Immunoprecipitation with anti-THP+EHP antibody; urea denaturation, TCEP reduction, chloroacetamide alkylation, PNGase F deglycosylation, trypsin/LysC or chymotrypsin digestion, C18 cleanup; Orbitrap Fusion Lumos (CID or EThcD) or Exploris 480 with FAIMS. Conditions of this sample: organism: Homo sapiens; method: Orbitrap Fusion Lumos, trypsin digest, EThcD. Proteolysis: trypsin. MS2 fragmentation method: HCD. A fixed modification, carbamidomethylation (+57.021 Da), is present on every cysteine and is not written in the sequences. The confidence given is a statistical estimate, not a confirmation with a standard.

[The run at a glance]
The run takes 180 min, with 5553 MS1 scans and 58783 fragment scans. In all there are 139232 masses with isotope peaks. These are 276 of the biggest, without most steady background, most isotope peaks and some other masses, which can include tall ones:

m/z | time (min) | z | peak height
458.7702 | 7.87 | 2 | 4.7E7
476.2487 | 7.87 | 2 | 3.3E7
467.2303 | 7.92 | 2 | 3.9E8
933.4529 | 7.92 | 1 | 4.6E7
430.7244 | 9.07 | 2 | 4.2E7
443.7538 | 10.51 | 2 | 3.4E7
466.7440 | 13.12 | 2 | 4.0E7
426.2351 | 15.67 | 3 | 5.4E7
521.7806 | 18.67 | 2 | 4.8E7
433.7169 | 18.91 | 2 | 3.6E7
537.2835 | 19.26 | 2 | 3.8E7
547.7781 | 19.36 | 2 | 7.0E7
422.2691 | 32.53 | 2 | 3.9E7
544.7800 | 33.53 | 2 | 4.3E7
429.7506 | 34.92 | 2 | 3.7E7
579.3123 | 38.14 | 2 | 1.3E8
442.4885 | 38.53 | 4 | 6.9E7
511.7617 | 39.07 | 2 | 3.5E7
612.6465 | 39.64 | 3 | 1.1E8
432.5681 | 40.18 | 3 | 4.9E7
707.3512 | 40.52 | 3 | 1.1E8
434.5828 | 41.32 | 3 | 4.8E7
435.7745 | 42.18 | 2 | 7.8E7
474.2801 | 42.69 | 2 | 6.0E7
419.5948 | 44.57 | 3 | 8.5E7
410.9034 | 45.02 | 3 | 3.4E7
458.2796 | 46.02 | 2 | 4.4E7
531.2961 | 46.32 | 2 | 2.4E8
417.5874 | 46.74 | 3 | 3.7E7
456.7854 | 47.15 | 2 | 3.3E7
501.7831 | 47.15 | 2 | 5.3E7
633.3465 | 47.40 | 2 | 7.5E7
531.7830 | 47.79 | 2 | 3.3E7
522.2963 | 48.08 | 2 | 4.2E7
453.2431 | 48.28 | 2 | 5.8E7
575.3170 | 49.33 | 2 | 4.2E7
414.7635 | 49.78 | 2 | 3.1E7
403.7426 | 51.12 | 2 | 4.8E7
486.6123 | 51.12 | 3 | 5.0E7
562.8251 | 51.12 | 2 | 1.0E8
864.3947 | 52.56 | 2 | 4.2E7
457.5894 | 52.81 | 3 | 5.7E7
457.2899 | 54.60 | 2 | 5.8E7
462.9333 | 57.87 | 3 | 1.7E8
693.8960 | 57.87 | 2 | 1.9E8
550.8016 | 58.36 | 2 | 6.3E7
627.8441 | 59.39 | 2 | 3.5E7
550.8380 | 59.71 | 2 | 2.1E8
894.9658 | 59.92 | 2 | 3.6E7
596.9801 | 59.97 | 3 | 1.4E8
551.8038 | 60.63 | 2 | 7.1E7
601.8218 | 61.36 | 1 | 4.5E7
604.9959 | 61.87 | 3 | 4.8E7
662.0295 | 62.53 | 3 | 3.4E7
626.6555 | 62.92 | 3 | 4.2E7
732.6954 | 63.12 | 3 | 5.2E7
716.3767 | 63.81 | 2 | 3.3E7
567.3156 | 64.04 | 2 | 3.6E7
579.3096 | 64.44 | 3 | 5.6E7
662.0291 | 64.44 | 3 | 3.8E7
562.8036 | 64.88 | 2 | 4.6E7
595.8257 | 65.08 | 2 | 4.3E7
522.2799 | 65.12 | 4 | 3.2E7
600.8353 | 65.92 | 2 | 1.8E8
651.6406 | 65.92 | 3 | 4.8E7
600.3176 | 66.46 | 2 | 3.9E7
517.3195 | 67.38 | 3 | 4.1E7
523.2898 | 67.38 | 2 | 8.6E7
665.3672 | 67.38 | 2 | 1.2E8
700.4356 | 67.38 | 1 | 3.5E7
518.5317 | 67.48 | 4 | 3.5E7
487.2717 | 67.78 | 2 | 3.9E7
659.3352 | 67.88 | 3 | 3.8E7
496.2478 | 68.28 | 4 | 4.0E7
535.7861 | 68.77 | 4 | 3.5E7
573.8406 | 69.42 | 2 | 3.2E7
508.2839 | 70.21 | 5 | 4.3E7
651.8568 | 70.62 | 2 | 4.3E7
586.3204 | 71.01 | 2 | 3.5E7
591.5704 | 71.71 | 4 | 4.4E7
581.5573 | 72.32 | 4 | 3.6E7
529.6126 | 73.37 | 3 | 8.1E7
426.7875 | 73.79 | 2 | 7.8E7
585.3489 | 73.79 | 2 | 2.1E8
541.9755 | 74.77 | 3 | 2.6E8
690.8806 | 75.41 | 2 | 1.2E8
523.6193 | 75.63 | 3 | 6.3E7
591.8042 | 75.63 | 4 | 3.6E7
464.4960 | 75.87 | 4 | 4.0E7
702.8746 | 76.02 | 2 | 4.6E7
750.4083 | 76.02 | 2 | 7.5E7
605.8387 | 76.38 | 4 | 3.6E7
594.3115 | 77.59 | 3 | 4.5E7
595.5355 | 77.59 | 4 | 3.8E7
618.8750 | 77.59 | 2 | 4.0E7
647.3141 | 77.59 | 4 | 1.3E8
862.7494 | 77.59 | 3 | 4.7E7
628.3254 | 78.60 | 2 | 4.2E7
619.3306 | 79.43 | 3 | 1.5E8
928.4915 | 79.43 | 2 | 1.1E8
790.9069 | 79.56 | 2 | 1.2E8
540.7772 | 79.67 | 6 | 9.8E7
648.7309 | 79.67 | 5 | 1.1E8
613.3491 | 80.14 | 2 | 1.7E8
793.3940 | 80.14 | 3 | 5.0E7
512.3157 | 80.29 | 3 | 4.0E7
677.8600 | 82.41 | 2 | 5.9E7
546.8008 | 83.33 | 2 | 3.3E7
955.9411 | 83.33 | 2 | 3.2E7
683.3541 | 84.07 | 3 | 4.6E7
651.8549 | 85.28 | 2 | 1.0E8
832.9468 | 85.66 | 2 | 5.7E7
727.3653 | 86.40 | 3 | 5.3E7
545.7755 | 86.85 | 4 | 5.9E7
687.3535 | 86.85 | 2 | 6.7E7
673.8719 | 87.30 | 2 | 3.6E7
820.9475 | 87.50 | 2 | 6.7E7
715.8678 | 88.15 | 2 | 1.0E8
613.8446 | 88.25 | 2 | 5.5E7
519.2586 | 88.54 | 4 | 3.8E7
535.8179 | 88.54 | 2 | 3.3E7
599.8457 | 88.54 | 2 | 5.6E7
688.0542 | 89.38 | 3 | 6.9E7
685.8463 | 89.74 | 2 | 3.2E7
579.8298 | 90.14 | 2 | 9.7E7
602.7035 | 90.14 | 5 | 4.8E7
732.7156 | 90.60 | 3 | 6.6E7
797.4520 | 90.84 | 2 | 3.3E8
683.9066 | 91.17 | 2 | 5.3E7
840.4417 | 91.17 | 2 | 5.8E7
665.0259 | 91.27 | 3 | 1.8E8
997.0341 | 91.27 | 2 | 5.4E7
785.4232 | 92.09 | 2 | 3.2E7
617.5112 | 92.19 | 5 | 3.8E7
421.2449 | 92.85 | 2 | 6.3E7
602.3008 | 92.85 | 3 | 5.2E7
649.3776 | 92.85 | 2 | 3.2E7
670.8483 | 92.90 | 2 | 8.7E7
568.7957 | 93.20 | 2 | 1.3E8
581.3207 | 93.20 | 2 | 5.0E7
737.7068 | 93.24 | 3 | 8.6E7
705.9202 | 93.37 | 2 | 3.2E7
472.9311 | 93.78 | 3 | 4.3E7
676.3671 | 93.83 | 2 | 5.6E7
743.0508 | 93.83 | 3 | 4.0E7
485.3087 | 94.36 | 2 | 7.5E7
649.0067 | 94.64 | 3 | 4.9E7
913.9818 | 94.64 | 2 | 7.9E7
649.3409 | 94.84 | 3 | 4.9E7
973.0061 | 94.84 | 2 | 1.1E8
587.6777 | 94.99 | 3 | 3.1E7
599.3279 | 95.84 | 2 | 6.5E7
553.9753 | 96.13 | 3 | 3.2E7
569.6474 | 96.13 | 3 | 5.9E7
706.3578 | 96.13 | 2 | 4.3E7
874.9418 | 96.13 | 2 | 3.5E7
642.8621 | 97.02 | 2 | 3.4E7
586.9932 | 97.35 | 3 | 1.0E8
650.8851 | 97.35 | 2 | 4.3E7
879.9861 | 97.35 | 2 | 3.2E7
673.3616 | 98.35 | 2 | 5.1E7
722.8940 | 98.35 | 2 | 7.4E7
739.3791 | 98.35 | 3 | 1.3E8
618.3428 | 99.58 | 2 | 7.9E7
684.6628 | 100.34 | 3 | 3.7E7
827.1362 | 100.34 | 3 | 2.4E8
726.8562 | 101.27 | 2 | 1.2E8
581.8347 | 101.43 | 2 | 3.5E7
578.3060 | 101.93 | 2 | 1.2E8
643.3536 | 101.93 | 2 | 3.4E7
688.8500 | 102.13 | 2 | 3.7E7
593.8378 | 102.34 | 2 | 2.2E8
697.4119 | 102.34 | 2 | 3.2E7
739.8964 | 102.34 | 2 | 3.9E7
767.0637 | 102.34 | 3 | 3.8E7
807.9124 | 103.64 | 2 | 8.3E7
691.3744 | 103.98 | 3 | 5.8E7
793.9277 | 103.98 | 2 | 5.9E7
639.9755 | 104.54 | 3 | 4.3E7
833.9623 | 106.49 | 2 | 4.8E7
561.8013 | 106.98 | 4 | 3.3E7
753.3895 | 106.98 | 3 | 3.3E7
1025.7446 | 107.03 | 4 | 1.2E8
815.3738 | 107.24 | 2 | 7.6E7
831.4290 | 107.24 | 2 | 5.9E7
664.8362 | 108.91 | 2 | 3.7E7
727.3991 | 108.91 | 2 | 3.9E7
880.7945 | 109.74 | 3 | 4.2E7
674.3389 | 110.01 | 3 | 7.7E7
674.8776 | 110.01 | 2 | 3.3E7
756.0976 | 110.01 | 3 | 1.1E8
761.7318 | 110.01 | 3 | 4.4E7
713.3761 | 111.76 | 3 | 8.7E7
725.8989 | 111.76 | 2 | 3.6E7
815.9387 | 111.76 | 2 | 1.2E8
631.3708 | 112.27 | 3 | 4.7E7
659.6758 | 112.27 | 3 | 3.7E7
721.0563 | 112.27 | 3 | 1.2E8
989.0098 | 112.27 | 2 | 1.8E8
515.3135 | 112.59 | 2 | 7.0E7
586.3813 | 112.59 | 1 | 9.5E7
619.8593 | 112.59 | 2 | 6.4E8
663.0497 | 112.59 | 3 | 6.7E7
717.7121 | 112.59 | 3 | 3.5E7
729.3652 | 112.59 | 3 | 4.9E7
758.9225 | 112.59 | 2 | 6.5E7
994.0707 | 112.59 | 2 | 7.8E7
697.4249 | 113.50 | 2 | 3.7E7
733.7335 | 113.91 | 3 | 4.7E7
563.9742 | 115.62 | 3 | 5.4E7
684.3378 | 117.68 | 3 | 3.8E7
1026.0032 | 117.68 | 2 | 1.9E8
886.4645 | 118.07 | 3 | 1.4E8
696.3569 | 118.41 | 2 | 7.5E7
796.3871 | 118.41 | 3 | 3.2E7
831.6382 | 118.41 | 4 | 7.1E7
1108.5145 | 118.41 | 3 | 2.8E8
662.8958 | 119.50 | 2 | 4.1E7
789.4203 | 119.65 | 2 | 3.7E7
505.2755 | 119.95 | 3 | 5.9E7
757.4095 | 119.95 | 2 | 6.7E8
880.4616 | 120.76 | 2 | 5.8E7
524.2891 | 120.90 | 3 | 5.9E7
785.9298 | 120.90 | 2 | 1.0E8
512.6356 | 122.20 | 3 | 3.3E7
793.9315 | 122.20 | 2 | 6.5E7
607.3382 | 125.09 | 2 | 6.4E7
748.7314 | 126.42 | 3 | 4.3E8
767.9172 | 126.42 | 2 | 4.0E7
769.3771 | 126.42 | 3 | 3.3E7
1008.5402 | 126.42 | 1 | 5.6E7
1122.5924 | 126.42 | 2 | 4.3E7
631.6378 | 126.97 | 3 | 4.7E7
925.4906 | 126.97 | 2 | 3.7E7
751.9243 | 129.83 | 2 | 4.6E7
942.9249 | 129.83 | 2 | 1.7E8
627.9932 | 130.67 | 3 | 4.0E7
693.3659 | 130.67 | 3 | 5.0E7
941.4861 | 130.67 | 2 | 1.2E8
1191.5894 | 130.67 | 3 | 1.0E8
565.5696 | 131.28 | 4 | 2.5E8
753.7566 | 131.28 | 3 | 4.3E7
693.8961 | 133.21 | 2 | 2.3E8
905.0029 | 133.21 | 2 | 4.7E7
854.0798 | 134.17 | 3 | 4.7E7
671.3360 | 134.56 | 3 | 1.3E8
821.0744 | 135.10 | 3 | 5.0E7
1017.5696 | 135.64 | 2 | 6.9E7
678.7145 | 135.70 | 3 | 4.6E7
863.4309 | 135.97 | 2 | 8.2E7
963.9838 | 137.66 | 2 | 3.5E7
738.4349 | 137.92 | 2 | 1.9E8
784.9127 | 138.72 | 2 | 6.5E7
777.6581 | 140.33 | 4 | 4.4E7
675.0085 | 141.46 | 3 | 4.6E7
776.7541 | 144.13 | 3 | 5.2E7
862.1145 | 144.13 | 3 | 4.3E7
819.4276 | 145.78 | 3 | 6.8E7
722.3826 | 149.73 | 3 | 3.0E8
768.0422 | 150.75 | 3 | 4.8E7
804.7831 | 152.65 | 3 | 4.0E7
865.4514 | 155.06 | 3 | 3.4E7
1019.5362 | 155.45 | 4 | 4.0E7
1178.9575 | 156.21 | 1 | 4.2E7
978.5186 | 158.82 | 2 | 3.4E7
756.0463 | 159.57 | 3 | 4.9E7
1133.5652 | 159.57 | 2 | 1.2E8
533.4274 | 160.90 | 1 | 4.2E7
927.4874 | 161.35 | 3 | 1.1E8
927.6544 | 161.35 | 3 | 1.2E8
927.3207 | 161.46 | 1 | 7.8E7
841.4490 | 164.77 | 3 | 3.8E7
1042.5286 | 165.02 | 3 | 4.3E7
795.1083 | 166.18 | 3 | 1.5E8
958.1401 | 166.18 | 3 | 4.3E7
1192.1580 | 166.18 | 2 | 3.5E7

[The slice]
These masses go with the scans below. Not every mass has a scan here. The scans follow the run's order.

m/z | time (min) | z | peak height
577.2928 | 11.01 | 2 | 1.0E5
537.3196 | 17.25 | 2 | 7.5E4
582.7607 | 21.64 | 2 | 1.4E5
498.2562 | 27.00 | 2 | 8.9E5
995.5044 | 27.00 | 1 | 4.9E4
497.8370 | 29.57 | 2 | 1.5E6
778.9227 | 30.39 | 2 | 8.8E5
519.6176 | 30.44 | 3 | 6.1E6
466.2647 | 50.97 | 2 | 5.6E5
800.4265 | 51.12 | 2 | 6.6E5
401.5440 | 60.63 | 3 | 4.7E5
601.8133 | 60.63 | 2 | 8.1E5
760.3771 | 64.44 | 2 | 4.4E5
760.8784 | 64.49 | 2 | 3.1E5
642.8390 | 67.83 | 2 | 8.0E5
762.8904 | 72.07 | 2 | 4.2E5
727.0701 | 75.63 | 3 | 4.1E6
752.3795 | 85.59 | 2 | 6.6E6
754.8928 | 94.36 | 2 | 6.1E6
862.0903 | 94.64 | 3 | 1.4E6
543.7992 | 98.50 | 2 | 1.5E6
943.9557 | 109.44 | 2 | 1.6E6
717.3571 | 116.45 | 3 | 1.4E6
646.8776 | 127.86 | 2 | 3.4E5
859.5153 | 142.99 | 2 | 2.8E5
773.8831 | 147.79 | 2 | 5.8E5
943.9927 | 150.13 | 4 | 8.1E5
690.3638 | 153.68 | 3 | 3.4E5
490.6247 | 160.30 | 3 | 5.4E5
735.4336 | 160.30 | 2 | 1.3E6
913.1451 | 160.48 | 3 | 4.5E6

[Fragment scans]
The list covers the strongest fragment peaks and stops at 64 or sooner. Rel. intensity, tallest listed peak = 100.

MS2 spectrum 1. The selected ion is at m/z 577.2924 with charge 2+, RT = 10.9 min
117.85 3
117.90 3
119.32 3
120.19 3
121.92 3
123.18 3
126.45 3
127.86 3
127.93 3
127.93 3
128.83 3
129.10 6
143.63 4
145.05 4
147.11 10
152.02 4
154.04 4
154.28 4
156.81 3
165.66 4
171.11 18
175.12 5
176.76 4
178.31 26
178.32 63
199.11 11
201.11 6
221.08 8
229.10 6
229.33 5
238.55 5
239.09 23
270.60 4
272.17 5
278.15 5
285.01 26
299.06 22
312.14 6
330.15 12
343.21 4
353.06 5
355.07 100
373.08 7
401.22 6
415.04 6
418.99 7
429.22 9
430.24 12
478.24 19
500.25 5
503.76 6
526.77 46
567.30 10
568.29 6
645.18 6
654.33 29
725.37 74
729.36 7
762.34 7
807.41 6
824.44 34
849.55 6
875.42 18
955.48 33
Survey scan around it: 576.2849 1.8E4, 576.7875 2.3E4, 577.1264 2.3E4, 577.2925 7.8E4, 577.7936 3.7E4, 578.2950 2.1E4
Putative peptide: TPMVASHSAPR
ID confidence: firm, 99%
Peak assignments:
a2: 171.11
y1: 175.12
b2: 199.11
internal PM-CO: 201.11
internal PM: 229.10
y2: 272.17
b3-H2O: 312.14
b3: 330.15
y3: 343.21
a4: 401.22
b4: 429.22
y4: 430.24
y9²⁺: 478.24
b5: 500.25
y10²⁺: 526.77
y5: 567.30
p-H2O²⁺: 568.29
y6: 654.33
y7: 725.37
y8-NH3: 807.41
y8: 824.44
y9: 955.48

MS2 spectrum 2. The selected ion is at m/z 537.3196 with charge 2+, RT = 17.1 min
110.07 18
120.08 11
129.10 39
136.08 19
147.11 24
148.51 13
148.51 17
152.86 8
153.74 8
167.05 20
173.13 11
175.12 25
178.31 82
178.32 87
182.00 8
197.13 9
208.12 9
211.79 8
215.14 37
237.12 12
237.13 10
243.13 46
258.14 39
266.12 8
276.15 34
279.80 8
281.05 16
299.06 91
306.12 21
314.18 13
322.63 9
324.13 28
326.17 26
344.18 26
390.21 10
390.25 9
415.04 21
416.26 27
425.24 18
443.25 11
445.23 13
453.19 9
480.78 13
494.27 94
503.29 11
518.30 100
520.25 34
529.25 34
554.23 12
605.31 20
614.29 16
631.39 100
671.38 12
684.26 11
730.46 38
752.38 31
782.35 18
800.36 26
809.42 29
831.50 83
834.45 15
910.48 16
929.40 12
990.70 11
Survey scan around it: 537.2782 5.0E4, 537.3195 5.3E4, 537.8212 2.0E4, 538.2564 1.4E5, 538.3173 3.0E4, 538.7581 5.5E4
Putative peptide: LETVLGASRK
ID confidence: firm, 99%
Peak assignments:
y1-H2O: 129.10
y1: 147.11
a2: 215.14
b2: 243.13
b3-H2O: 326.17
b3: 344.18
y3: 390.25
y8²⁺: 416.26
b4-H2O: 425.24
b4: 443.25
y9²⁺: 480.78
y5: 518.30
y6: 631.39
y7: 730.46
y8: 831.50
Probable second peptide in the scan: EGHFTIDEK/2 at m/z 538.26, with y2 276.15, b3 324.13, y5 605.31, y6 752.38, b7 800.36, b8 929.40

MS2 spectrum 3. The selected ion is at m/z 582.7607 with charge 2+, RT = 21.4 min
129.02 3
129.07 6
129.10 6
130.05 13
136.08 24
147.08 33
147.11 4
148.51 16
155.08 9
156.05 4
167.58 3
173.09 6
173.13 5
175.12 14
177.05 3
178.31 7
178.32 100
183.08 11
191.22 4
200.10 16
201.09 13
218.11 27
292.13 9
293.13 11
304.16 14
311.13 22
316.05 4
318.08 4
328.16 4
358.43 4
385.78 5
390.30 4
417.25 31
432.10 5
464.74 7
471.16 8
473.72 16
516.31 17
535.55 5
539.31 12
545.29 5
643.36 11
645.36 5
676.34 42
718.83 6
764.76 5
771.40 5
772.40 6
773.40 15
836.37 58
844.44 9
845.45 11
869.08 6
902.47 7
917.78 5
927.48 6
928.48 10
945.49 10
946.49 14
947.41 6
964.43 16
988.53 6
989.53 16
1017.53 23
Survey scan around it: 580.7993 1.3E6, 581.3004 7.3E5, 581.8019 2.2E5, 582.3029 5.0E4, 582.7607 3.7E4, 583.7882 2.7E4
Putative peptide: EAQCCVLER
ID confidence: firm, 99%
Peak assignments:
a2: 173.09
y1: 175.12
b2-H2O: 183.08
b2: 201.09
y2: 304.16
b3-H2O: 311.13
y3: 417.25
b4-H2O: 471.16
y7-H2O²⁺: 473.72
y4: 516.31
y5: 676.34
y6: 836.37
y7-NH3: 947.41
y7: 964.43

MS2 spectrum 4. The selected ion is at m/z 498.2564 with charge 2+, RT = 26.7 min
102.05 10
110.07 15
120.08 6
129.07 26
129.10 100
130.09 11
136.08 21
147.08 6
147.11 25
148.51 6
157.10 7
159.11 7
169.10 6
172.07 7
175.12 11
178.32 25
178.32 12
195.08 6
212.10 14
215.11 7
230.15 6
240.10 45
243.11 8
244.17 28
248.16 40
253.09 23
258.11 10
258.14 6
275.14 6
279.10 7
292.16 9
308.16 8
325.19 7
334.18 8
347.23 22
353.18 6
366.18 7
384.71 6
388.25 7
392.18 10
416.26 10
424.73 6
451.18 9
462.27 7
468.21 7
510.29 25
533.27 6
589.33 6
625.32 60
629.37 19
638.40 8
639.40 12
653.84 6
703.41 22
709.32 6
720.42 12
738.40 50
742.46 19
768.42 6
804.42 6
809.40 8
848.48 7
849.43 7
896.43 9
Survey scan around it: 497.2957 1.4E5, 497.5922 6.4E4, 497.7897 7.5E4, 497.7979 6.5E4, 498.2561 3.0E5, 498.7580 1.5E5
Putative peptide: EQIDYVTK
ID confidence: good, 95%
Peak assignments:
a1: 102.05
y1-H2O: 129.10
y1-NH3: 130.09
immonium Y: 136.08
y1: 147.11
y2-H2O: 230.15
b2-H2O: 240.10
y2: 248.16
b2: 258.11
y3: 347.23
b3-H2O: 353.18
internal IDY: 392.18
y7-H2O²⁺: 424.73
b4-H2O: 468.21
y4: 510.29
y5: 625.32
y6: 738.40
y7-NH3: 849.43

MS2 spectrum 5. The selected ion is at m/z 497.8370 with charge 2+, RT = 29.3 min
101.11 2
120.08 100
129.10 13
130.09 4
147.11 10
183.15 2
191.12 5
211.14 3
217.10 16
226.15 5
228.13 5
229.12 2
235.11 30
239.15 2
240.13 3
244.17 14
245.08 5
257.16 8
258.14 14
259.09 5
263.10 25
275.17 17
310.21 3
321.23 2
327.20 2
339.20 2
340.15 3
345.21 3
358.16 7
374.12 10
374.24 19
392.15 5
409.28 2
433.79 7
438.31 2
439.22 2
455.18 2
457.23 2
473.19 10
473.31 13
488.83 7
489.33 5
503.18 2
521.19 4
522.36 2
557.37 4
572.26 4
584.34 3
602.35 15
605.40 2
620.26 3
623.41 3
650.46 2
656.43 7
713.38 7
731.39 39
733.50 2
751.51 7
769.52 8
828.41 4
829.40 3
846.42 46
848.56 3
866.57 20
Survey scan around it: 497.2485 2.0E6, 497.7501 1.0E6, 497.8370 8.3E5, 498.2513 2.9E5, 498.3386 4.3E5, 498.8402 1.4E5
Putative peptide: KPLVVLTPK
ID confidence: firm, 99%
Peak assignments:
a1: 101.11
y1-H2O: 129.10
y1-NH3: 130.09
y1: 147.11
b4-NH3²⁺: 211.14
b2: 226.15
y2: 244.17
internal PLV: 310.21
b3-H2O: 321.23
y3-H2O: 327.20
y3: 345.21
internal PLVV: 409.28
y8²⁺: 433.79
b4: 438.31
p-H2O²⁺: 488.83
p-NH3²⁺: 489.33
internal PLVVL: 522.36
y5: 557.37
internal PLVVLT: 623.41
b6: 650.46
y6: 656.43
b7-H2O: 733.50
b7: 751.51
y7: 769.52
b8: 848.56
y8: 866.57
Probable second peptide in the scan: FDEEVVQK/2 at m/z 497.25, with b2 263.10, y2 275.17, y3 374.24, b3 392.15, y4 473.31, b4 521.19, y5 602.35, b5 620.26, y6 731.39, y7 846.42

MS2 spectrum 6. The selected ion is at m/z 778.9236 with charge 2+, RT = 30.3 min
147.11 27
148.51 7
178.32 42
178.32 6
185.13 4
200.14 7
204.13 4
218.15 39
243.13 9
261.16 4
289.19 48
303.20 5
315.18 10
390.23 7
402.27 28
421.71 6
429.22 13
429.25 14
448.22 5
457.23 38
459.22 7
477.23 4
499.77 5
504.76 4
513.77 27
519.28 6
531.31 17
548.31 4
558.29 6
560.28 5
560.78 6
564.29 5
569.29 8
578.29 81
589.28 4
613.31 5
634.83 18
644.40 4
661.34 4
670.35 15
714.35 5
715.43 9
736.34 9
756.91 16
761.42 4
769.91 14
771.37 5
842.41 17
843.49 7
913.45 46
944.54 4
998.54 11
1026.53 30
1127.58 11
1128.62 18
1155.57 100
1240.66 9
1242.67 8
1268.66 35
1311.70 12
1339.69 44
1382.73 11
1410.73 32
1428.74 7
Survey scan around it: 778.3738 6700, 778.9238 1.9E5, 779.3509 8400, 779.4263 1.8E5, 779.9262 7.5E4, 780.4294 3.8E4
Putative peptide: TGRNPSTGAAIEIAAK
ID confidence: firm, 99%
Peak assignments:
y1: 147.11
internal AI: 185.13
y2-H2O: 200.14
y2: 218.15
internal IE: 243.13
y3: 289.19
b3: 315.18
y4: 402.27
b9²⁺: 421.71
b4: 429.22
b10-H2O²⁺: 448.22
b10²⁺: 457.23
b11-H2O²⁺: 504.76
b11²⁺: 513.77
y5: 531.31
b12-H2O²⁺: 569.29
b12²⁺: 578.29
b6: 613.31
b13²⁺: 634.83
y6: 644.40
b14-H2O²⁺: 661.34
b14²⁺: 670.35
b7: 714.35
y7: 715.43
p-H2O²⁺: 769.91
b8: 771.37
b9: 842.41
y9: 843.49
b10: 913.45
y10: 944.54
a11: 998.54
b11: 1026.53
a12: 1127.58
y12: 1128.62
b12: 1155.57
a13: 1240.66
y13: 1242.67
b13: 1268.66
a14: 1311.70
b14: 1339.69
a15: 1382.73
b15: 1410.73

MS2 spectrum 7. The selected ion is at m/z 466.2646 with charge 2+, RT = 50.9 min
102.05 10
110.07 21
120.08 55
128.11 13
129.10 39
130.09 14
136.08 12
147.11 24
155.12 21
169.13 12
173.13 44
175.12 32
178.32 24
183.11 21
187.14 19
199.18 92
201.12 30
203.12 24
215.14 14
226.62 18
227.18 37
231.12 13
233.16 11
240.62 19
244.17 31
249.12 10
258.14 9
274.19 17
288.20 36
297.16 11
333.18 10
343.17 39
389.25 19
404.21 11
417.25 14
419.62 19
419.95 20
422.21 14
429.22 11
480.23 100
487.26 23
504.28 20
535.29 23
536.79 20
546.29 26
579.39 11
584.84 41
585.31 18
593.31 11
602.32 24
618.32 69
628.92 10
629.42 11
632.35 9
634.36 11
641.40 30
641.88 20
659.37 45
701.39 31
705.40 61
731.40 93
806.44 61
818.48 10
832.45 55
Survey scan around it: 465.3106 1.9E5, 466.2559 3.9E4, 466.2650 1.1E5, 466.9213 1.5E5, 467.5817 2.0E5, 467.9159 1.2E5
Putative peptide: VTLNDLTR
ID confidence: good, 95%
Peak assignments:
a2: 173.13
y1: 175.12
b2-H2O: 183.11
b2: 201.12
y3: 389.25
y4: 504.28
y5: 618.32
y6: 731.40
y7: 832.45
Probable second peptide in the scan: RADHIFIEELR/3 at m/z 466.92, with y2 288.20, b3 343.17, y3 417.25, b4 480.23, y4 546.29, b5 593.31, y5 659.37, y6 806.44

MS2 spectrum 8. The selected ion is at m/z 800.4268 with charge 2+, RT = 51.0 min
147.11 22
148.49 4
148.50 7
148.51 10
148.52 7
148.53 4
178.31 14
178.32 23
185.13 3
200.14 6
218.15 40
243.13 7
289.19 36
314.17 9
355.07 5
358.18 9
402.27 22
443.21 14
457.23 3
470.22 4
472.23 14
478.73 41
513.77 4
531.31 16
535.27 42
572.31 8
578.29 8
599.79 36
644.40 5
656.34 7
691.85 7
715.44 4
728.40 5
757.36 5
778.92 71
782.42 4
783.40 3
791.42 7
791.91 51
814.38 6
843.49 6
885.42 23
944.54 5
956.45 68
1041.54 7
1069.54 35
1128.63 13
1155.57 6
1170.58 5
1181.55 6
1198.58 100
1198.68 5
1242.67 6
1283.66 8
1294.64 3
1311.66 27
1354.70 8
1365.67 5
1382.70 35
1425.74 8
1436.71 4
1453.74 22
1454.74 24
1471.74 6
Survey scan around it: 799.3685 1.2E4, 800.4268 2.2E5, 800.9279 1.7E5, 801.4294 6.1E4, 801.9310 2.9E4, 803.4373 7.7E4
Against scan 6, this peptide measures about 43.01 Da heavier. The peaks in common include scan 6's y4, y5, y6, y7, y9, y10, y12 and y13. Shifted by that mass: that scan's b3 to 358.18, b4 to 472.23, b7 to 757.36, b8 to 814.38, b9 to 885.42.
Putative peptide: (carb)-TGRNPSTGAAIEIAAK
ID confidence: fair, 80%
Peak assignments:
y1: 147.11
internal AI: 185.13
y2-H2O: 200.14
y2: 218.15
internal IE: 243.13
y3: 289.19
internal AIE: 314.17
b3: 358.18
y4: 402.27
b9²⁺: 443.21
b10-NH3²⁺: 470.22
b4: 472.23
b10²⁺: 478.73
y5: 531.31
b11²⁺: 535.27
b12²⁺: 599.79
y6: 644.40
b13²⁺: 656.34
b14²⁺: 691.85
y7: 715.44
y15²⁺: 728.40
b7: 757.36
p-H2O²⁺: 791.42
p-NH3²⁺: 791.91
b8: 814.38
y9: 843.49
b9: 885.42
y10: 944.54
b10: 956.45
a11: 1041.54
b11: 1069.54
y12: 1128.63
a12: 1170.58
b12-NH3: 1181.55
b12: 1198.58
y13: 1242.67
a13: 1283.66
b13-NH3: 1294.64
b13: 1311.66
a14: 1354.70
b14-NH3: 1365.67
b14: 1382.70
a15: 1425.74
b15-NH3: 1436.71
b15: 1453.74
b15 isotope: 1454.74

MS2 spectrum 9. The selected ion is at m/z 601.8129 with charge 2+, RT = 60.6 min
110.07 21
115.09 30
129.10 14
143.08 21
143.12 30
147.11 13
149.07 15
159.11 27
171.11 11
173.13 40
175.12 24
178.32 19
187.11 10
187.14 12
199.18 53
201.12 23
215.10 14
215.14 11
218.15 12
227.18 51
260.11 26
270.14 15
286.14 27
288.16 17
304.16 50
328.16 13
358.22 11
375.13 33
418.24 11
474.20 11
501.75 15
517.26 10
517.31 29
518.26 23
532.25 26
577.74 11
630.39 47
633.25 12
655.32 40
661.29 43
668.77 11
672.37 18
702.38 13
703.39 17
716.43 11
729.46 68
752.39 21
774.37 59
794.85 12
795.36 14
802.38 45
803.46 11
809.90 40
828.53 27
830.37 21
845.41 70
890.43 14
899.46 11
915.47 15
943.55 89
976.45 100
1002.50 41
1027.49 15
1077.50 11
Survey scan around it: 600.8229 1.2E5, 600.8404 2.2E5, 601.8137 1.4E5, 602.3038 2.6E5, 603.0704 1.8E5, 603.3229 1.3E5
Putative peptide: LLMALENGEGR
ID confidence: good, 90%
Peak assignments:
y1: 175.12
a2: 199.18
b2: 227.18
b3: 358.22
y5: 532.25
y6: 661.29
y7: 774.37
y8: 845.41
y9: 976.45
Probable second peptide in the scan: SLSLFHVDER/2 at m/z 601.81, with b2 201.12, b3 288.16, y2 304.16, y5 655.32, y6 802.38, b8 899.46, y7 915.47, y8 1002.50

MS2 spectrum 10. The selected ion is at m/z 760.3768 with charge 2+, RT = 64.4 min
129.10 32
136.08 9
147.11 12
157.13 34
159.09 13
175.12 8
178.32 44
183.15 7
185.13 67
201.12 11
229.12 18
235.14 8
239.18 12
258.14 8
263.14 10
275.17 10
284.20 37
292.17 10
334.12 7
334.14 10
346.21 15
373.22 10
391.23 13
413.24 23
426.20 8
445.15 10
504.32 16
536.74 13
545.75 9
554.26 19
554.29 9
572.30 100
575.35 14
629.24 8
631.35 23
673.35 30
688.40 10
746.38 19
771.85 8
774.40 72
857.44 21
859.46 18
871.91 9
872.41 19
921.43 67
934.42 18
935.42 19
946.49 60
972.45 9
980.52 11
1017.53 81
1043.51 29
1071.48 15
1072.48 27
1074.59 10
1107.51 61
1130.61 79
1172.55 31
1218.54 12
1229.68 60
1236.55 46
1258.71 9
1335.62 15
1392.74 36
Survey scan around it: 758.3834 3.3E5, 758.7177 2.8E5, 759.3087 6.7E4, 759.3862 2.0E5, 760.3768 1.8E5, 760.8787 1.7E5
Putative peptide: ALVEWM(ox)TTPEAQK
ID confidence: firm, 99%
Peak assignments:
y1-H2O: 129.10
y1: 147.11
a2: 157.13
immonium W: 159.09
b2: 185.13
internal VE-CO: 201.12
internal VE: 229.12
y2-NH3: 258.14
y2: 275.17
b3: 284.20
internal WM(ox): 334.12
y3: 346.21
b4: 413.24
internal PEAQ: 426.20
y9-NH3²⁺: 545.75
y9²⁺: 554.26
y5-H2O: 554.29
y5: 572.30
y6: 673.35
y7: 774.40
y8-CH4SO: 857.44
y8: 921.43
y9-CH4SO: 1043.51
y9: 1107.51
y10-CH4SO: 1172.55
y10-H2O: 1218.54
y10: 1236.55
y11: 1335.62
Probable second peptide in the scan: KYVLASLDQSLQR/2 at m/z 760.93, with y1 175.12, b2 292.17, b3 391.23, b4 504.32, b5 575.35, y5 631.35, y6 746.38, y7 859.46, y8 946.49, y9 1017.53, y10 1130.61, y11 1229.68, y12 1392.74

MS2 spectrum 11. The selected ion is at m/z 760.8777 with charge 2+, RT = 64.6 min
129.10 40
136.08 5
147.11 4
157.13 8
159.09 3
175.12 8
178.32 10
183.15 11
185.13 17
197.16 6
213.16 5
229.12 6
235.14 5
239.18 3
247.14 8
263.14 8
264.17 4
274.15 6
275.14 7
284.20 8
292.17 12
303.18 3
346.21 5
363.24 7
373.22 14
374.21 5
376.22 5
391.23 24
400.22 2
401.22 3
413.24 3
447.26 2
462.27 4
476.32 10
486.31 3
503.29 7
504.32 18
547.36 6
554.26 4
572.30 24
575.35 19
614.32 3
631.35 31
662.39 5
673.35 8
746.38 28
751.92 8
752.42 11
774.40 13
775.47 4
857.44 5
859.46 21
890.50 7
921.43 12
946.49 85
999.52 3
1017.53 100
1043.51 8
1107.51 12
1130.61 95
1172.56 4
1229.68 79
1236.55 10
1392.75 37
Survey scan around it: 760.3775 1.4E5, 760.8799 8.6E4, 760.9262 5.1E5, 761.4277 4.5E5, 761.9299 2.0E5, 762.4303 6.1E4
Putative peptide: ALVEWM(ox)TTPEAQK at M+1
ID confidence: good, 90%
Peak assignments:
y1-H2O: 129.10
y1: 147.11
a2: 157.13
immonium W: 159.09
b2: 185.13
b3: 284.20
y3: 346.21
b4: 413.24
y9²⁺: 554.26
y5: 572.30
y6: 673.35
y7: 774.40
y8-CH4SO: 857.44
y8: 921.43
y9-CH4SO: 1043.51
y9: 1107.51
y10-CH4SO: 1172.56
y10: 1236.55

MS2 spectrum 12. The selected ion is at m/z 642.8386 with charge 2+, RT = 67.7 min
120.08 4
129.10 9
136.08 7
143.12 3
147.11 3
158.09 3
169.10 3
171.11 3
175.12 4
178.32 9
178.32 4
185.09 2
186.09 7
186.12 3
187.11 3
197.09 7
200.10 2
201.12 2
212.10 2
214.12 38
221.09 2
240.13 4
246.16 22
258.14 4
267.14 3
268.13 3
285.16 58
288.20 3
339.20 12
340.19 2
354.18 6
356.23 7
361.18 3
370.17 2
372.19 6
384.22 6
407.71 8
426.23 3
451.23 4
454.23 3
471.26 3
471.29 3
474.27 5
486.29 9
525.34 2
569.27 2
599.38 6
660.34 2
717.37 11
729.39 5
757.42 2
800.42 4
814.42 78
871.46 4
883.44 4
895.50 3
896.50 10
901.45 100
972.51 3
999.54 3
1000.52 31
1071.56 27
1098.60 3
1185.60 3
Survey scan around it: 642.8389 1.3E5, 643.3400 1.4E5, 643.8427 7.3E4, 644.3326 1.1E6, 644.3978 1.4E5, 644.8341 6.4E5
Putative peptide: VNAVSPGWIDAR
ID confidence: firm, 99%
Peak assignments:
internal AV-CO: 143.12
y1-NH3: 158.09
internal VS-H2O: 169.10
internal AV: 171.11
y1: 175.12
internal SP: 185.09
internal NA: 186.09
a2: 186.12
internal VS: 187.11
b2-NH3: 197.09
b2: 214.12
internal AVS-H2O: 240.13
y2: 246.16
internal AVS: 258.14
b3-H2O: 267.14
b3-NH3: 268.13
b3: 285.16
a4: 356.23
y3: 361.18
internal NAVS: 372.19
b4: 384.22
y7²⁺: 407.71
y8²⁺: 451.23
b5-NH3: 454.23
b5: 471.26
y4: 474.27
internal PGWID: 569.27
y5: 660.34
y6: 717.37
y7: 814.42
y8-H2O: 883.44
y8: 901.45
y9: 1000.52
y10: 1071.56
y11: 1185.60

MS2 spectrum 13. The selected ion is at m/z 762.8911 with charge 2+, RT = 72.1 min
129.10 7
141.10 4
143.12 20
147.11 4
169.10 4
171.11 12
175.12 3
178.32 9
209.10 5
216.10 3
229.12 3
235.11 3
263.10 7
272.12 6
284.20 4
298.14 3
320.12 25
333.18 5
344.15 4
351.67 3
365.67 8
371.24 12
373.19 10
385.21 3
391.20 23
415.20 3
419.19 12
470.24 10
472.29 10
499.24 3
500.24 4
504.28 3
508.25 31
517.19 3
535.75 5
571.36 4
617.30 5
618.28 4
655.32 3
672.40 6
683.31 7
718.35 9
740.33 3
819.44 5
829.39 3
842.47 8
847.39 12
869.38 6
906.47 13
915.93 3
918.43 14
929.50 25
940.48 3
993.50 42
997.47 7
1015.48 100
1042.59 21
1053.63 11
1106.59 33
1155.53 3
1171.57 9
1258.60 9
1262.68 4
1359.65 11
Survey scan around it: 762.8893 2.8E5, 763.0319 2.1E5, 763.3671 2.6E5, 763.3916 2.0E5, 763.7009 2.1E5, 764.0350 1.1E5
Putative peptide: FDGVISSM(ox)TVTPVR
ID confidence: firm, 99%
Peak assignments:
y1: 175.12
a2: 235.11
b2: 263.10
internal DGV: 272.12
b3: 320.12
y3: 371.24
internal DGVI: 385.21
a4: 391.20
b4: 419.19
y4: 472.29
y5: 571.36
y6: 672.40
y7: 819.44
y8-CH4SO: 842.47
y8: 906.47
y9-CH4SO: 929.50
y9: 993.50
y10-CH4SO: 1042.59
y10: 1106.59
y12: 1262.68

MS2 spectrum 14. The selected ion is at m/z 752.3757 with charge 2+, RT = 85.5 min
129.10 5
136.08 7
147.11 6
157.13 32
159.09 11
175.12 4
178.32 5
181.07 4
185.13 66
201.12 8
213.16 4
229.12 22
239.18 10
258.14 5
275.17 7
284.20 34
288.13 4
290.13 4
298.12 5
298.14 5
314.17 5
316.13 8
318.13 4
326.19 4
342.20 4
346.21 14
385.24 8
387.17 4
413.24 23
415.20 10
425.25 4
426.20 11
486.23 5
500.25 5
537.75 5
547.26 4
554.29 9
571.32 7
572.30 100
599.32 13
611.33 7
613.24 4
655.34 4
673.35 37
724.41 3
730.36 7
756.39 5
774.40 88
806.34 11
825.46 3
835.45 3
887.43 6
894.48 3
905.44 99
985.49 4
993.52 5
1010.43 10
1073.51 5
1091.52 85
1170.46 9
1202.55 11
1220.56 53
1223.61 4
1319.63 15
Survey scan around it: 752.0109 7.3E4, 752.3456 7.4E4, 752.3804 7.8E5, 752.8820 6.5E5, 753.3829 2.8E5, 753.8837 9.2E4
Against scan 10, the neutral mass is about 16.00 Da lighter. The peaks in common include that scan's b3, b4, y1, y2, y3, y5, y6 and y7. Shifted by that mass: scan 10's y8 to 905.44, y9 to 1091.52, y10 to 1220.56, y11 to 1319.63.
Putative peptide: ALVEWMTTPEAQK
ID confidence: good, 90%
Peak assignments:
y1-H2O: 129.10
y1: 147.11
a2: 157.13
immonium W: 159.09
b2: 185.13
internal VE-CO: 201.12
internal LV: 213.16
internal VE: 229.12
y2-NH3: 258.14
y2: 275.17
b3: 284.20
internal EW-CO: 288.13
internal WM-CO: 290.13
internal EW-H2O: 298.12
internal PEA: 298.14
internal EW: 316.13
internal WM: 318.13
internal LVE: 342.20
y3: 346.21
a4: 385.24
b4: 413.24
internal VEW: 415.20
internal PEAQ: 426.20
y9-NH3²⁺: 537.75
y5-H2O: 554.29
a5: 571.32
y5: 572.30
b5: 599.32
y6-H2O: 655.34
y6: 673.35
b6: 730.36
y7-H2O: 756.39
y7: 774.40
y8-H2O: 887.43
y8: 905.44
y9-H2O: 1073.51
y9: 1091.52
y10-H2O: 1202.55
y10: 1220.56
y11: 1319.63

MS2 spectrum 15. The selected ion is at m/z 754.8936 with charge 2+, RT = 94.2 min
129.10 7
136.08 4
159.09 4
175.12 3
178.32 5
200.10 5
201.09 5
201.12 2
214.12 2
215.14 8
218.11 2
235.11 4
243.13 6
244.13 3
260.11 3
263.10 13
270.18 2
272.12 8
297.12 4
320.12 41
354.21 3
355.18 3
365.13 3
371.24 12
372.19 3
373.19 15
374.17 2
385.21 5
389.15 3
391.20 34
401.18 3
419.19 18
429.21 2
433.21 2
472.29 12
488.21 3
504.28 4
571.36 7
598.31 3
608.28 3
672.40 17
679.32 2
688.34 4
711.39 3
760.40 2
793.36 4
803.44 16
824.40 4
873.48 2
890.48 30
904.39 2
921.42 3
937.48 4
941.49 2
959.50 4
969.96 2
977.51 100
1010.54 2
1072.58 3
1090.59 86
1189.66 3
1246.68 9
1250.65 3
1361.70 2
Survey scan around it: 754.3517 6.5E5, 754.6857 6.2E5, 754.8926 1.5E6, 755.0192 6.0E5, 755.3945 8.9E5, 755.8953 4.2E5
Against scan 13, this peptide measures about 16.00 Da lighter. The peaks in common include scan 13's b2, b3, b4, y1, y3, y4, y5 and y6. Moved by the same mass: that scan's y7 to 803.44, y8 to 890.48, y9 to 977.51, y10 to 1090.59, y12 to 1246.68.
Putative peptide: FDGVISSMTVTPVR
ID confidence: firm, 99%
Peak assignments:
y1: 175.12
internal IS: 201.12
a2: 235.11
b2: 263.10
internal GVI: 270.18
internal DGV: 272.12
b3: 320.12
y3-NH3: 354.21
y3: 371.24
internal DGVI: 385.21
a4: 391.20
b4-H2O: 401.18
b4: 419.19
internal MTVT: 433.21
y4: 472.29
y5: 571.36
y6: 672.40
y7: 803.44
y8: 890.48
y9-H2O: 959.50
y9: 977.51
y10-H2O: 1072.58
y10: 1090.59
y11: 1189.66
y12: 1246.68
y13: 1361.70

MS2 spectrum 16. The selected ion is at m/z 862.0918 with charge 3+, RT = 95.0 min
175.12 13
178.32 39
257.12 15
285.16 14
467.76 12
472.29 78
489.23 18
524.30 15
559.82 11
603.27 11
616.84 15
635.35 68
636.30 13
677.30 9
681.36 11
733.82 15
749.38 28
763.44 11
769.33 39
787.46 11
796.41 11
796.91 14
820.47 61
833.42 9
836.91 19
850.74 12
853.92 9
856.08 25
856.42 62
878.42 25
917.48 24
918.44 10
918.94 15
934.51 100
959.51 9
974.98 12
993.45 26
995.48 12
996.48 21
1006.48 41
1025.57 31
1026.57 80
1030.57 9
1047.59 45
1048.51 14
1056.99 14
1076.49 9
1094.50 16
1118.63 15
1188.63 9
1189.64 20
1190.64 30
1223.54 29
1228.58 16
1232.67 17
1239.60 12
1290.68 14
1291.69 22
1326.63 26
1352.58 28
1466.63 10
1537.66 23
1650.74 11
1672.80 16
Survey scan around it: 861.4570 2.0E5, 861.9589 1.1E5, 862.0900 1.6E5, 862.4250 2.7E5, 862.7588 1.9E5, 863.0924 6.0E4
Putative peptide: KGSSEFIEDTEENALNGKYPLSR
ID confidence: tentative, 50%
Not ruled out: KGSTDFIEDTEENALNGKYPLSR (tentative, 45%)
The fragments do not clearly separate these candidates.
Peak assignments, assuming the first:
y1: 175.12
internal LNG: 285.16
y8²⁺: 467.76
y4: 472.29
b5: 489.23
y9²⁺: 524.30
y10²⁺: 559.82
b11-H2O²⁺: 603.27
y11²⁺: 616.84
y5: 635.35
b6: 636.30
y12²⁺: 681.36
b13²⁺: 733.82
b7: 749.38
y6: 763.44
b14²⁺: 769.33
y14²⁺: 796.41
y14²⁺ isotope: 796.91
y7: 820.47
y15²⁺: 853.92
p-H2O³⁺: 856.08
p-NH3³⁺: 856.42
b8: 878.42
y8-NH3: 917.48
y16²⁺: 918.44
y16²⁺ isotope: 918.94
y8: 934.51
y17²⁺: 974.98
b9: 993.45
y9-NH3: 1030.57
y9: 1047.59
y18²⁺: 1048.51
b19²⁺: 1056.99
b10-H2O: 1076.49
b10: 1094.50
y10: 1118.63
b11: 1223.54
y22²⁺: 1228.58
y11: 1232.67
b12: 1352.58
b13: 1466.63
b14: 1537.66
b15: 1650.74

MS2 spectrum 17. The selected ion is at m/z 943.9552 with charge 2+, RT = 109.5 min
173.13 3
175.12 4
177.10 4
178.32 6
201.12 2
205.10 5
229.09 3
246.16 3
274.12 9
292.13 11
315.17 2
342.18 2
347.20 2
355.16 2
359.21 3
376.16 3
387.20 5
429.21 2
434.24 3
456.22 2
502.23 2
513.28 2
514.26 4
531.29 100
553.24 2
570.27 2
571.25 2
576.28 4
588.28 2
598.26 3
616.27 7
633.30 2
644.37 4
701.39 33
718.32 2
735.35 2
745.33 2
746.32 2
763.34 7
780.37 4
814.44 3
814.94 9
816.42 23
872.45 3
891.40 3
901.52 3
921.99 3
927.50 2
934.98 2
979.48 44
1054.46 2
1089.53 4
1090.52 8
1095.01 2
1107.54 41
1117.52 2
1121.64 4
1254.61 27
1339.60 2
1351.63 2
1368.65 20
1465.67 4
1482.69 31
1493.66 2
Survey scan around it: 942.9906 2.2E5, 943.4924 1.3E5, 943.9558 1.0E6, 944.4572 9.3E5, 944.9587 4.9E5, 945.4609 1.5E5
Putative peptide: GFSINNFQYDGIPSTAR
ID confidence: firm, 99%
Peak assignments:
internal SI-CO: 173.13
y1: 175.12
a2: 177.10
internal SI: 201.12
b2: 205.10
internal NN: 229.09
y2: 246.16
b3-H2O: 274.12
b3: 292.13
internal SIN: 315.17
internal INN: 342.18
y3: 347.20
internal NNF: 376.16
b4-H2O: 387.20
internal SINN: 429.21
y4: 434.24
b5-NH3: 502.23
y5-H2O: 513.28
y5-NH3: 514.26
y5: 531.29
internal NFQY: 553.24
b6-NH3: 616.27
b6: 633.30
y6: 644.37
y7: 701.39
b7-NH3: 763.34
b7: 780.37
y8: 816.42
b8-NH3: 891.40
y9: 979.48
b9-NH3: 1054.46
y10-H2O: 1089.53
y10-NH3: 1090.52
y10: 1107.54
y11: 1254.61
b12-NH3: 1339.60
y12-NH3: 1351.63
y12: 1368.65
y13-NH3: 1465.67
y13: 1482.69

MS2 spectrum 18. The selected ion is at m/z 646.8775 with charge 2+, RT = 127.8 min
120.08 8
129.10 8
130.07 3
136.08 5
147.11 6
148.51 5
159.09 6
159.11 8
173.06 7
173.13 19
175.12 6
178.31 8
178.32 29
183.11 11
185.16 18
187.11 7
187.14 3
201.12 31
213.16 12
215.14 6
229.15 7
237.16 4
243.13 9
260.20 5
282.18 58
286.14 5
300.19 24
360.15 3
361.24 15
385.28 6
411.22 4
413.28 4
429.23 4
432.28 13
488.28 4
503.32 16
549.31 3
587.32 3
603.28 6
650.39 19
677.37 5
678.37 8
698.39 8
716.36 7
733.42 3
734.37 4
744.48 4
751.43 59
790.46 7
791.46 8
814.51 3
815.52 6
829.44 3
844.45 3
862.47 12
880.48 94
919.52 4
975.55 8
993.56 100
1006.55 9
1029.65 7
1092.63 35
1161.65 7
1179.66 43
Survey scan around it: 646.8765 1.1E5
Putative peptide: ISVLETFAATLK
ID confidence: firm, 99%
Peak assignments:
immonium F: 120.08
y1-H2O: 129.10
y1: 147.11
internal SV-CO: 159.11
a2: 173.13
b2-H2O: 183.11
internal VL-CO: 185.16
internal SV: 187.11
internal TL-CO: 187.14
b2: 201.12
internal VL: 213.16
internal TL: 215.14
internal LE: 243.13
y2: 260.20
b3-H2O: 282.18
b3: 300.19
y3: 361.24
a4: 385.28
b4: 413.28
internal SVLE: 429.23
y4: 432.28
y9-H2O²⁺: 488.28
y5: 503.32
y6: 650.39
y7-H2O: 733.42
y7: 751.43
y8-H2O: 862.47
y8: 880.48
y9-H2O: 975.55
y9: 993.56
y10: 1092.63
y11-H2O: 1161.65
y11: 1179.66

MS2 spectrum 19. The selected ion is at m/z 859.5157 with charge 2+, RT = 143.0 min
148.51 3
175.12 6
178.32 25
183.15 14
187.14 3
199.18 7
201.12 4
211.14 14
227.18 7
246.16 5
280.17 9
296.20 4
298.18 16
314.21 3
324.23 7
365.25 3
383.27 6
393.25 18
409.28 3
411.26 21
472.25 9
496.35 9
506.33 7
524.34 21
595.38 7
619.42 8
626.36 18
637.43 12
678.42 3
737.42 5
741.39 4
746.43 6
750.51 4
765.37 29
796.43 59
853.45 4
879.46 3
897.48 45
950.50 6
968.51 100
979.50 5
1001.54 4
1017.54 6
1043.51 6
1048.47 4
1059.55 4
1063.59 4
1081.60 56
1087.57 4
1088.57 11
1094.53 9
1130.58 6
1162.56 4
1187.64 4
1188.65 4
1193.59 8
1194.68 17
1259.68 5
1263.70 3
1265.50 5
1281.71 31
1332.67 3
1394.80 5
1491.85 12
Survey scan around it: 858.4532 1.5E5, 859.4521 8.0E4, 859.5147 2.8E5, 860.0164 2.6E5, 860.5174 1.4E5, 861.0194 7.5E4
Putative peptide: LLPLSLIATPNLPEAR
ID confidence: good, 95%
Peak assignments:
y1: 175.12
internal LP-CO: 183.15
a2: 199.18
internal LS: 201.12
internal LP: 211.14
b2: 227.18
y2: 246.16
internal PLS-H2O: 280.17
internal LSL-H2O: 296.20
internal PLS: 298.18
internal LSL: 314.21
b3: 324.23
internal LPLS: 411.26
y4: 472.25
a5: 496.35
b5-H2O: 506.33
b5: 524.34
internal PLSLIA: 595.38
b6-H2O: 619.42
b6: 637.43
y14-H2O²⁺: 737.42
y14²⁺: 746.43
b7: 750.51
y7: 796.43
y8-H2O: 879.46
y8: 897.48
y9-H2O: 950.50
y9: 968.51
y10-H2O: 1063.59
y10: 1081.60
y11: 1194.68
y12-H2O: 1263.70
y12: 1281.71
y13: 1394.80
y14: 1491.85

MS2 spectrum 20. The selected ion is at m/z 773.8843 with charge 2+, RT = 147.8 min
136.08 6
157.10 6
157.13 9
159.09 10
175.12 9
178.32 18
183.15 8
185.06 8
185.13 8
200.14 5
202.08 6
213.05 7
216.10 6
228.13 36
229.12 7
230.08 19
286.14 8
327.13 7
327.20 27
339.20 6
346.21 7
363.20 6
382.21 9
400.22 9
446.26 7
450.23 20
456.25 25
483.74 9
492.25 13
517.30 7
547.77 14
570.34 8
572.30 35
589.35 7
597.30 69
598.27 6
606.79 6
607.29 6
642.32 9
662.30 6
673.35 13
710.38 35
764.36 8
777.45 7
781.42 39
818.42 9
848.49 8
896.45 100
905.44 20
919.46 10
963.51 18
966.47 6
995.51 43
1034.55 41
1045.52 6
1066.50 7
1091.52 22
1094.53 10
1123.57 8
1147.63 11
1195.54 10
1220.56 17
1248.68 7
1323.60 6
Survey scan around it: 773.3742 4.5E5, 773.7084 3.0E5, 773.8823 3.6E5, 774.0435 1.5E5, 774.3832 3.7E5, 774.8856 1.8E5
Against scan 14, this peptide measures about 43.02 Da heavier. Recurring here: scan 14's y3, y5, y6, y8, y9 and y10. Moved by the same mass: scan 14's b4 to 456.25, b5 to 642.32.
Putative peptide: (carb)-ALVEWMTTPEAQK
ID confidence: good, 85%
Peak assignments:
immonium W: 159.09
a2: 200.14
b2: 228.13
b3: 327.20
y3: 346.21
b4: 456.25
y5: 572.30
b5: 642.32
y6: 673.35
y8: 905.44
y9: 1091.52
y10: 1220.56

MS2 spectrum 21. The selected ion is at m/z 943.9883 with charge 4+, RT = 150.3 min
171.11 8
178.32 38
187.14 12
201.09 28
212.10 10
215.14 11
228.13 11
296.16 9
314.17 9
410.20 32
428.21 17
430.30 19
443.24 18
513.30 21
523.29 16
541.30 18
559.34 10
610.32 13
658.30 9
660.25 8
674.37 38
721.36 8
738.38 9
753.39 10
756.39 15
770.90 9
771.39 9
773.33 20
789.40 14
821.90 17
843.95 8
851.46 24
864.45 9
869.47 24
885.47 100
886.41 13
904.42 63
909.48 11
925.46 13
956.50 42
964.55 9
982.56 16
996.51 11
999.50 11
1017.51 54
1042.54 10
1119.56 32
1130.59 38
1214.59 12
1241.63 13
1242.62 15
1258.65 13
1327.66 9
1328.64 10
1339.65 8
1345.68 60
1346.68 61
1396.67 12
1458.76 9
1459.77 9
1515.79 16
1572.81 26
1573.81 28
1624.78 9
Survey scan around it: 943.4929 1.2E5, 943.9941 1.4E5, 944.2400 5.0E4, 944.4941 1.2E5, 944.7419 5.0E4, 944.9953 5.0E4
Putative peptide: TLAENEATIVAELNAVQGKPVDIGGYYAPNPELTSK
ID confidence: good, 90%
Peak assignments:
a2: 187.14
b2: 215.14
internal IGG: 228.13
y8²⁺: 443.24
b6: 658.30
y6: 674.37
y7-NH3: 771.39
y8: 885.47
b9-H2O: 925.46
y9: 956.50
b10: 1042.54
y10: 1119.56
b12: 1242.62
y12: 1339.65
y13: 1396.67
y15: 1624.78
Probable second peptide in the scan: EALGGLSQLIDDDEKGLI/2 at m/z 943.49, with b2 201.09, b3 314.17, b5 428.21, y4 430.30, b6 541.30, y5 559.34, b8 756.39, y7 789.40, b9 869.47, y8 904.42, b10 982.56, y9 1017.51, y10 1130.59, y11 1258.65, y12 1345.68, y13 1458.76, y14 1515.79, y15 1572.81

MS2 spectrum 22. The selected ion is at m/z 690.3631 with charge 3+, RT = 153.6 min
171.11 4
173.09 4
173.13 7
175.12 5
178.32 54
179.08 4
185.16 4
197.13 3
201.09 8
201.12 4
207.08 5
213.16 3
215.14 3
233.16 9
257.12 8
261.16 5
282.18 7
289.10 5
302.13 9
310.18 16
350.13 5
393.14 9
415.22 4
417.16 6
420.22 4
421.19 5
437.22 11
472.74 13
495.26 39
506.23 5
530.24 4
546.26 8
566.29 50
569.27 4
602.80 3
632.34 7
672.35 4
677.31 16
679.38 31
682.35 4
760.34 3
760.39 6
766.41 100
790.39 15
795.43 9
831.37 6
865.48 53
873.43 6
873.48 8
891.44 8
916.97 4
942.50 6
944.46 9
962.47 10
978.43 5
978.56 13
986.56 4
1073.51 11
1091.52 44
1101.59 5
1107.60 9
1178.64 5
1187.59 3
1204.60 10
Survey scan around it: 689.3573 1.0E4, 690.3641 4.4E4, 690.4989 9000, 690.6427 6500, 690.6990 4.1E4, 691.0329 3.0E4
Putative peptide: IFCQQLTAELVSIAGQYK
ID confidence: firm, 99%
Peak assignments:
internal TA: 173.09
internal SI-CO: 173.13
internal LV-CO: 185.16
internal LT-H2O: 197.13
internal AE: 201.09
internal SI: 201.12
internal LV: 213.16
internal LT: 215.14
a2: 233.16
internal QQ: 257.12
b2: 261.16
internal CQ: 289.10
internal TAE: 302.13
y2: 310.18
internal LTAE: 415.22
internal CQQ: 417.16
y3-H2O: 420.22
b3: 421.19
y4: 495.26
internal CQQL: 530.24
y5: 566.29
b5: 677.31
y6: 679.38
y7: 766.41
b6: 790.39
y8: 865.48
b7-H2O: 873.43
b7: 891.44
b8-H2O: 944.46
b8: 962.47
y9: 978.56
b9-H2O: 1073.51
b9: 1091.52
y10: 1107.60
y11: 1178.64
b10: 1204.60

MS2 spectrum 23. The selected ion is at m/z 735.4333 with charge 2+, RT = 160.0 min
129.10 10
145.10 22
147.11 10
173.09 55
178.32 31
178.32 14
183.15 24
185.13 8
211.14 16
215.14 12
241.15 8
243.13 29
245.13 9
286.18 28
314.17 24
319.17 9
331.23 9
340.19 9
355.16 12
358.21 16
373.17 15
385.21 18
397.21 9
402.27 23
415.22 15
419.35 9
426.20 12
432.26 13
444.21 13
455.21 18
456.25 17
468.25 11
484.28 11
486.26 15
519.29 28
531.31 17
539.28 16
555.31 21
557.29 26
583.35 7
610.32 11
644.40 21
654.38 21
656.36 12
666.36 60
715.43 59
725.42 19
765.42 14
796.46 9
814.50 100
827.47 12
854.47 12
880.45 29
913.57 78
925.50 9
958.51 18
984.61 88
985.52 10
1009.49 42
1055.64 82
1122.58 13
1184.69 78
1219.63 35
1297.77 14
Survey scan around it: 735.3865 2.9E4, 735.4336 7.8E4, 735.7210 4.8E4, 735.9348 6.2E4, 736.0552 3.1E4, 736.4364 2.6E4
Putative peptide: TAIEAAVVALEAAIK
ID confidence: firm, 99%
Peak assignments:
y1-H2O: 129.10
a2: 145.10
y1: 147.11
b2: 173.09
internal AI: 185.13
internal IE-CO: 215.14
internal IE: 243.13
b3: 286.18
internal AIE: 314.17
y3: 331.23
internal AIEA: 385.21
b4-H2O: 397.21
y4: 402.27
b4: 415.22
b5-H2O: 468.25
b5: 486.26
y5: 531.31
b6-H2O: 539.28
b6: 557.29
y6: 644.40
b7: 656.36
y7: 715.43
y8: 814.50
y9: 913.57
y10: 984.61
y11: 1055.64
y12: 1184.69
y13: 1297.77

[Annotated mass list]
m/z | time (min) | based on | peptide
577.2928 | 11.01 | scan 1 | TPMVASHSAPR
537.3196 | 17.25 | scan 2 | LETVLGASRK
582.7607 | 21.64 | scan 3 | EAQCCVLER
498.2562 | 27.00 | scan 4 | EQIDYVTK
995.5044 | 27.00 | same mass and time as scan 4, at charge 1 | EQIDYVTK
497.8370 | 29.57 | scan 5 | KPLVVLTPK
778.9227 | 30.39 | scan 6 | TGRNPSTGAAIEIAAK
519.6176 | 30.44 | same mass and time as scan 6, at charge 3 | TGRNPSTGAAIEIAAK
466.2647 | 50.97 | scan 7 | VTLNDLTR
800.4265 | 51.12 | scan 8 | (carb)-TGRNPSTGAAIEIAAK (uncertain)
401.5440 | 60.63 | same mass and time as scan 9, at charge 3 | LLMALENGEGR
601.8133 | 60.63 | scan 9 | LLMALENGEGR
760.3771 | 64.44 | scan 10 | ALVEWM(ox)TTPEAQK
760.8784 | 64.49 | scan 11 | ALVEWM(ox)TTPEAQK at M+1
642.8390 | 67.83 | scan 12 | VNAVSPGWIDAR
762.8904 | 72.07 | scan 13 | FDGVISSM(ox)TVTPVR
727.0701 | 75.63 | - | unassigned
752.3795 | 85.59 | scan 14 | ALVEWMTTPEAQK
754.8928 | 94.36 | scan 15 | FDGVISSMTVTPVR
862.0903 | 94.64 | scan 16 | KGSSEFIEDTEENALNGKYPLSR (uncertain)
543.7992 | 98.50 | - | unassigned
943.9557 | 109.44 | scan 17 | GFSINNFQYDGIPSTAR
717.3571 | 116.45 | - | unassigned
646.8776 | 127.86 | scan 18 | ISVLETFAATLK
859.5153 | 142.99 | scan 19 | LLPLSLIATPNLPEAR
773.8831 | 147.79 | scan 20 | (carb)-ALVEWMTTPEAQK
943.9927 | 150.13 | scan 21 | TLAENEATIVAELNAVQGKPVDIGGYYAPNPELTSK
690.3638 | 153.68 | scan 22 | IFCQQLTAELVSIAGQYK
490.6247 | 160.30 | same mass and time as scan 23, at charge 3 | TAIEAAVVALEAAIK
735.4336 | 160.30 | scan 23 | TAIEAAVVALEAAIK
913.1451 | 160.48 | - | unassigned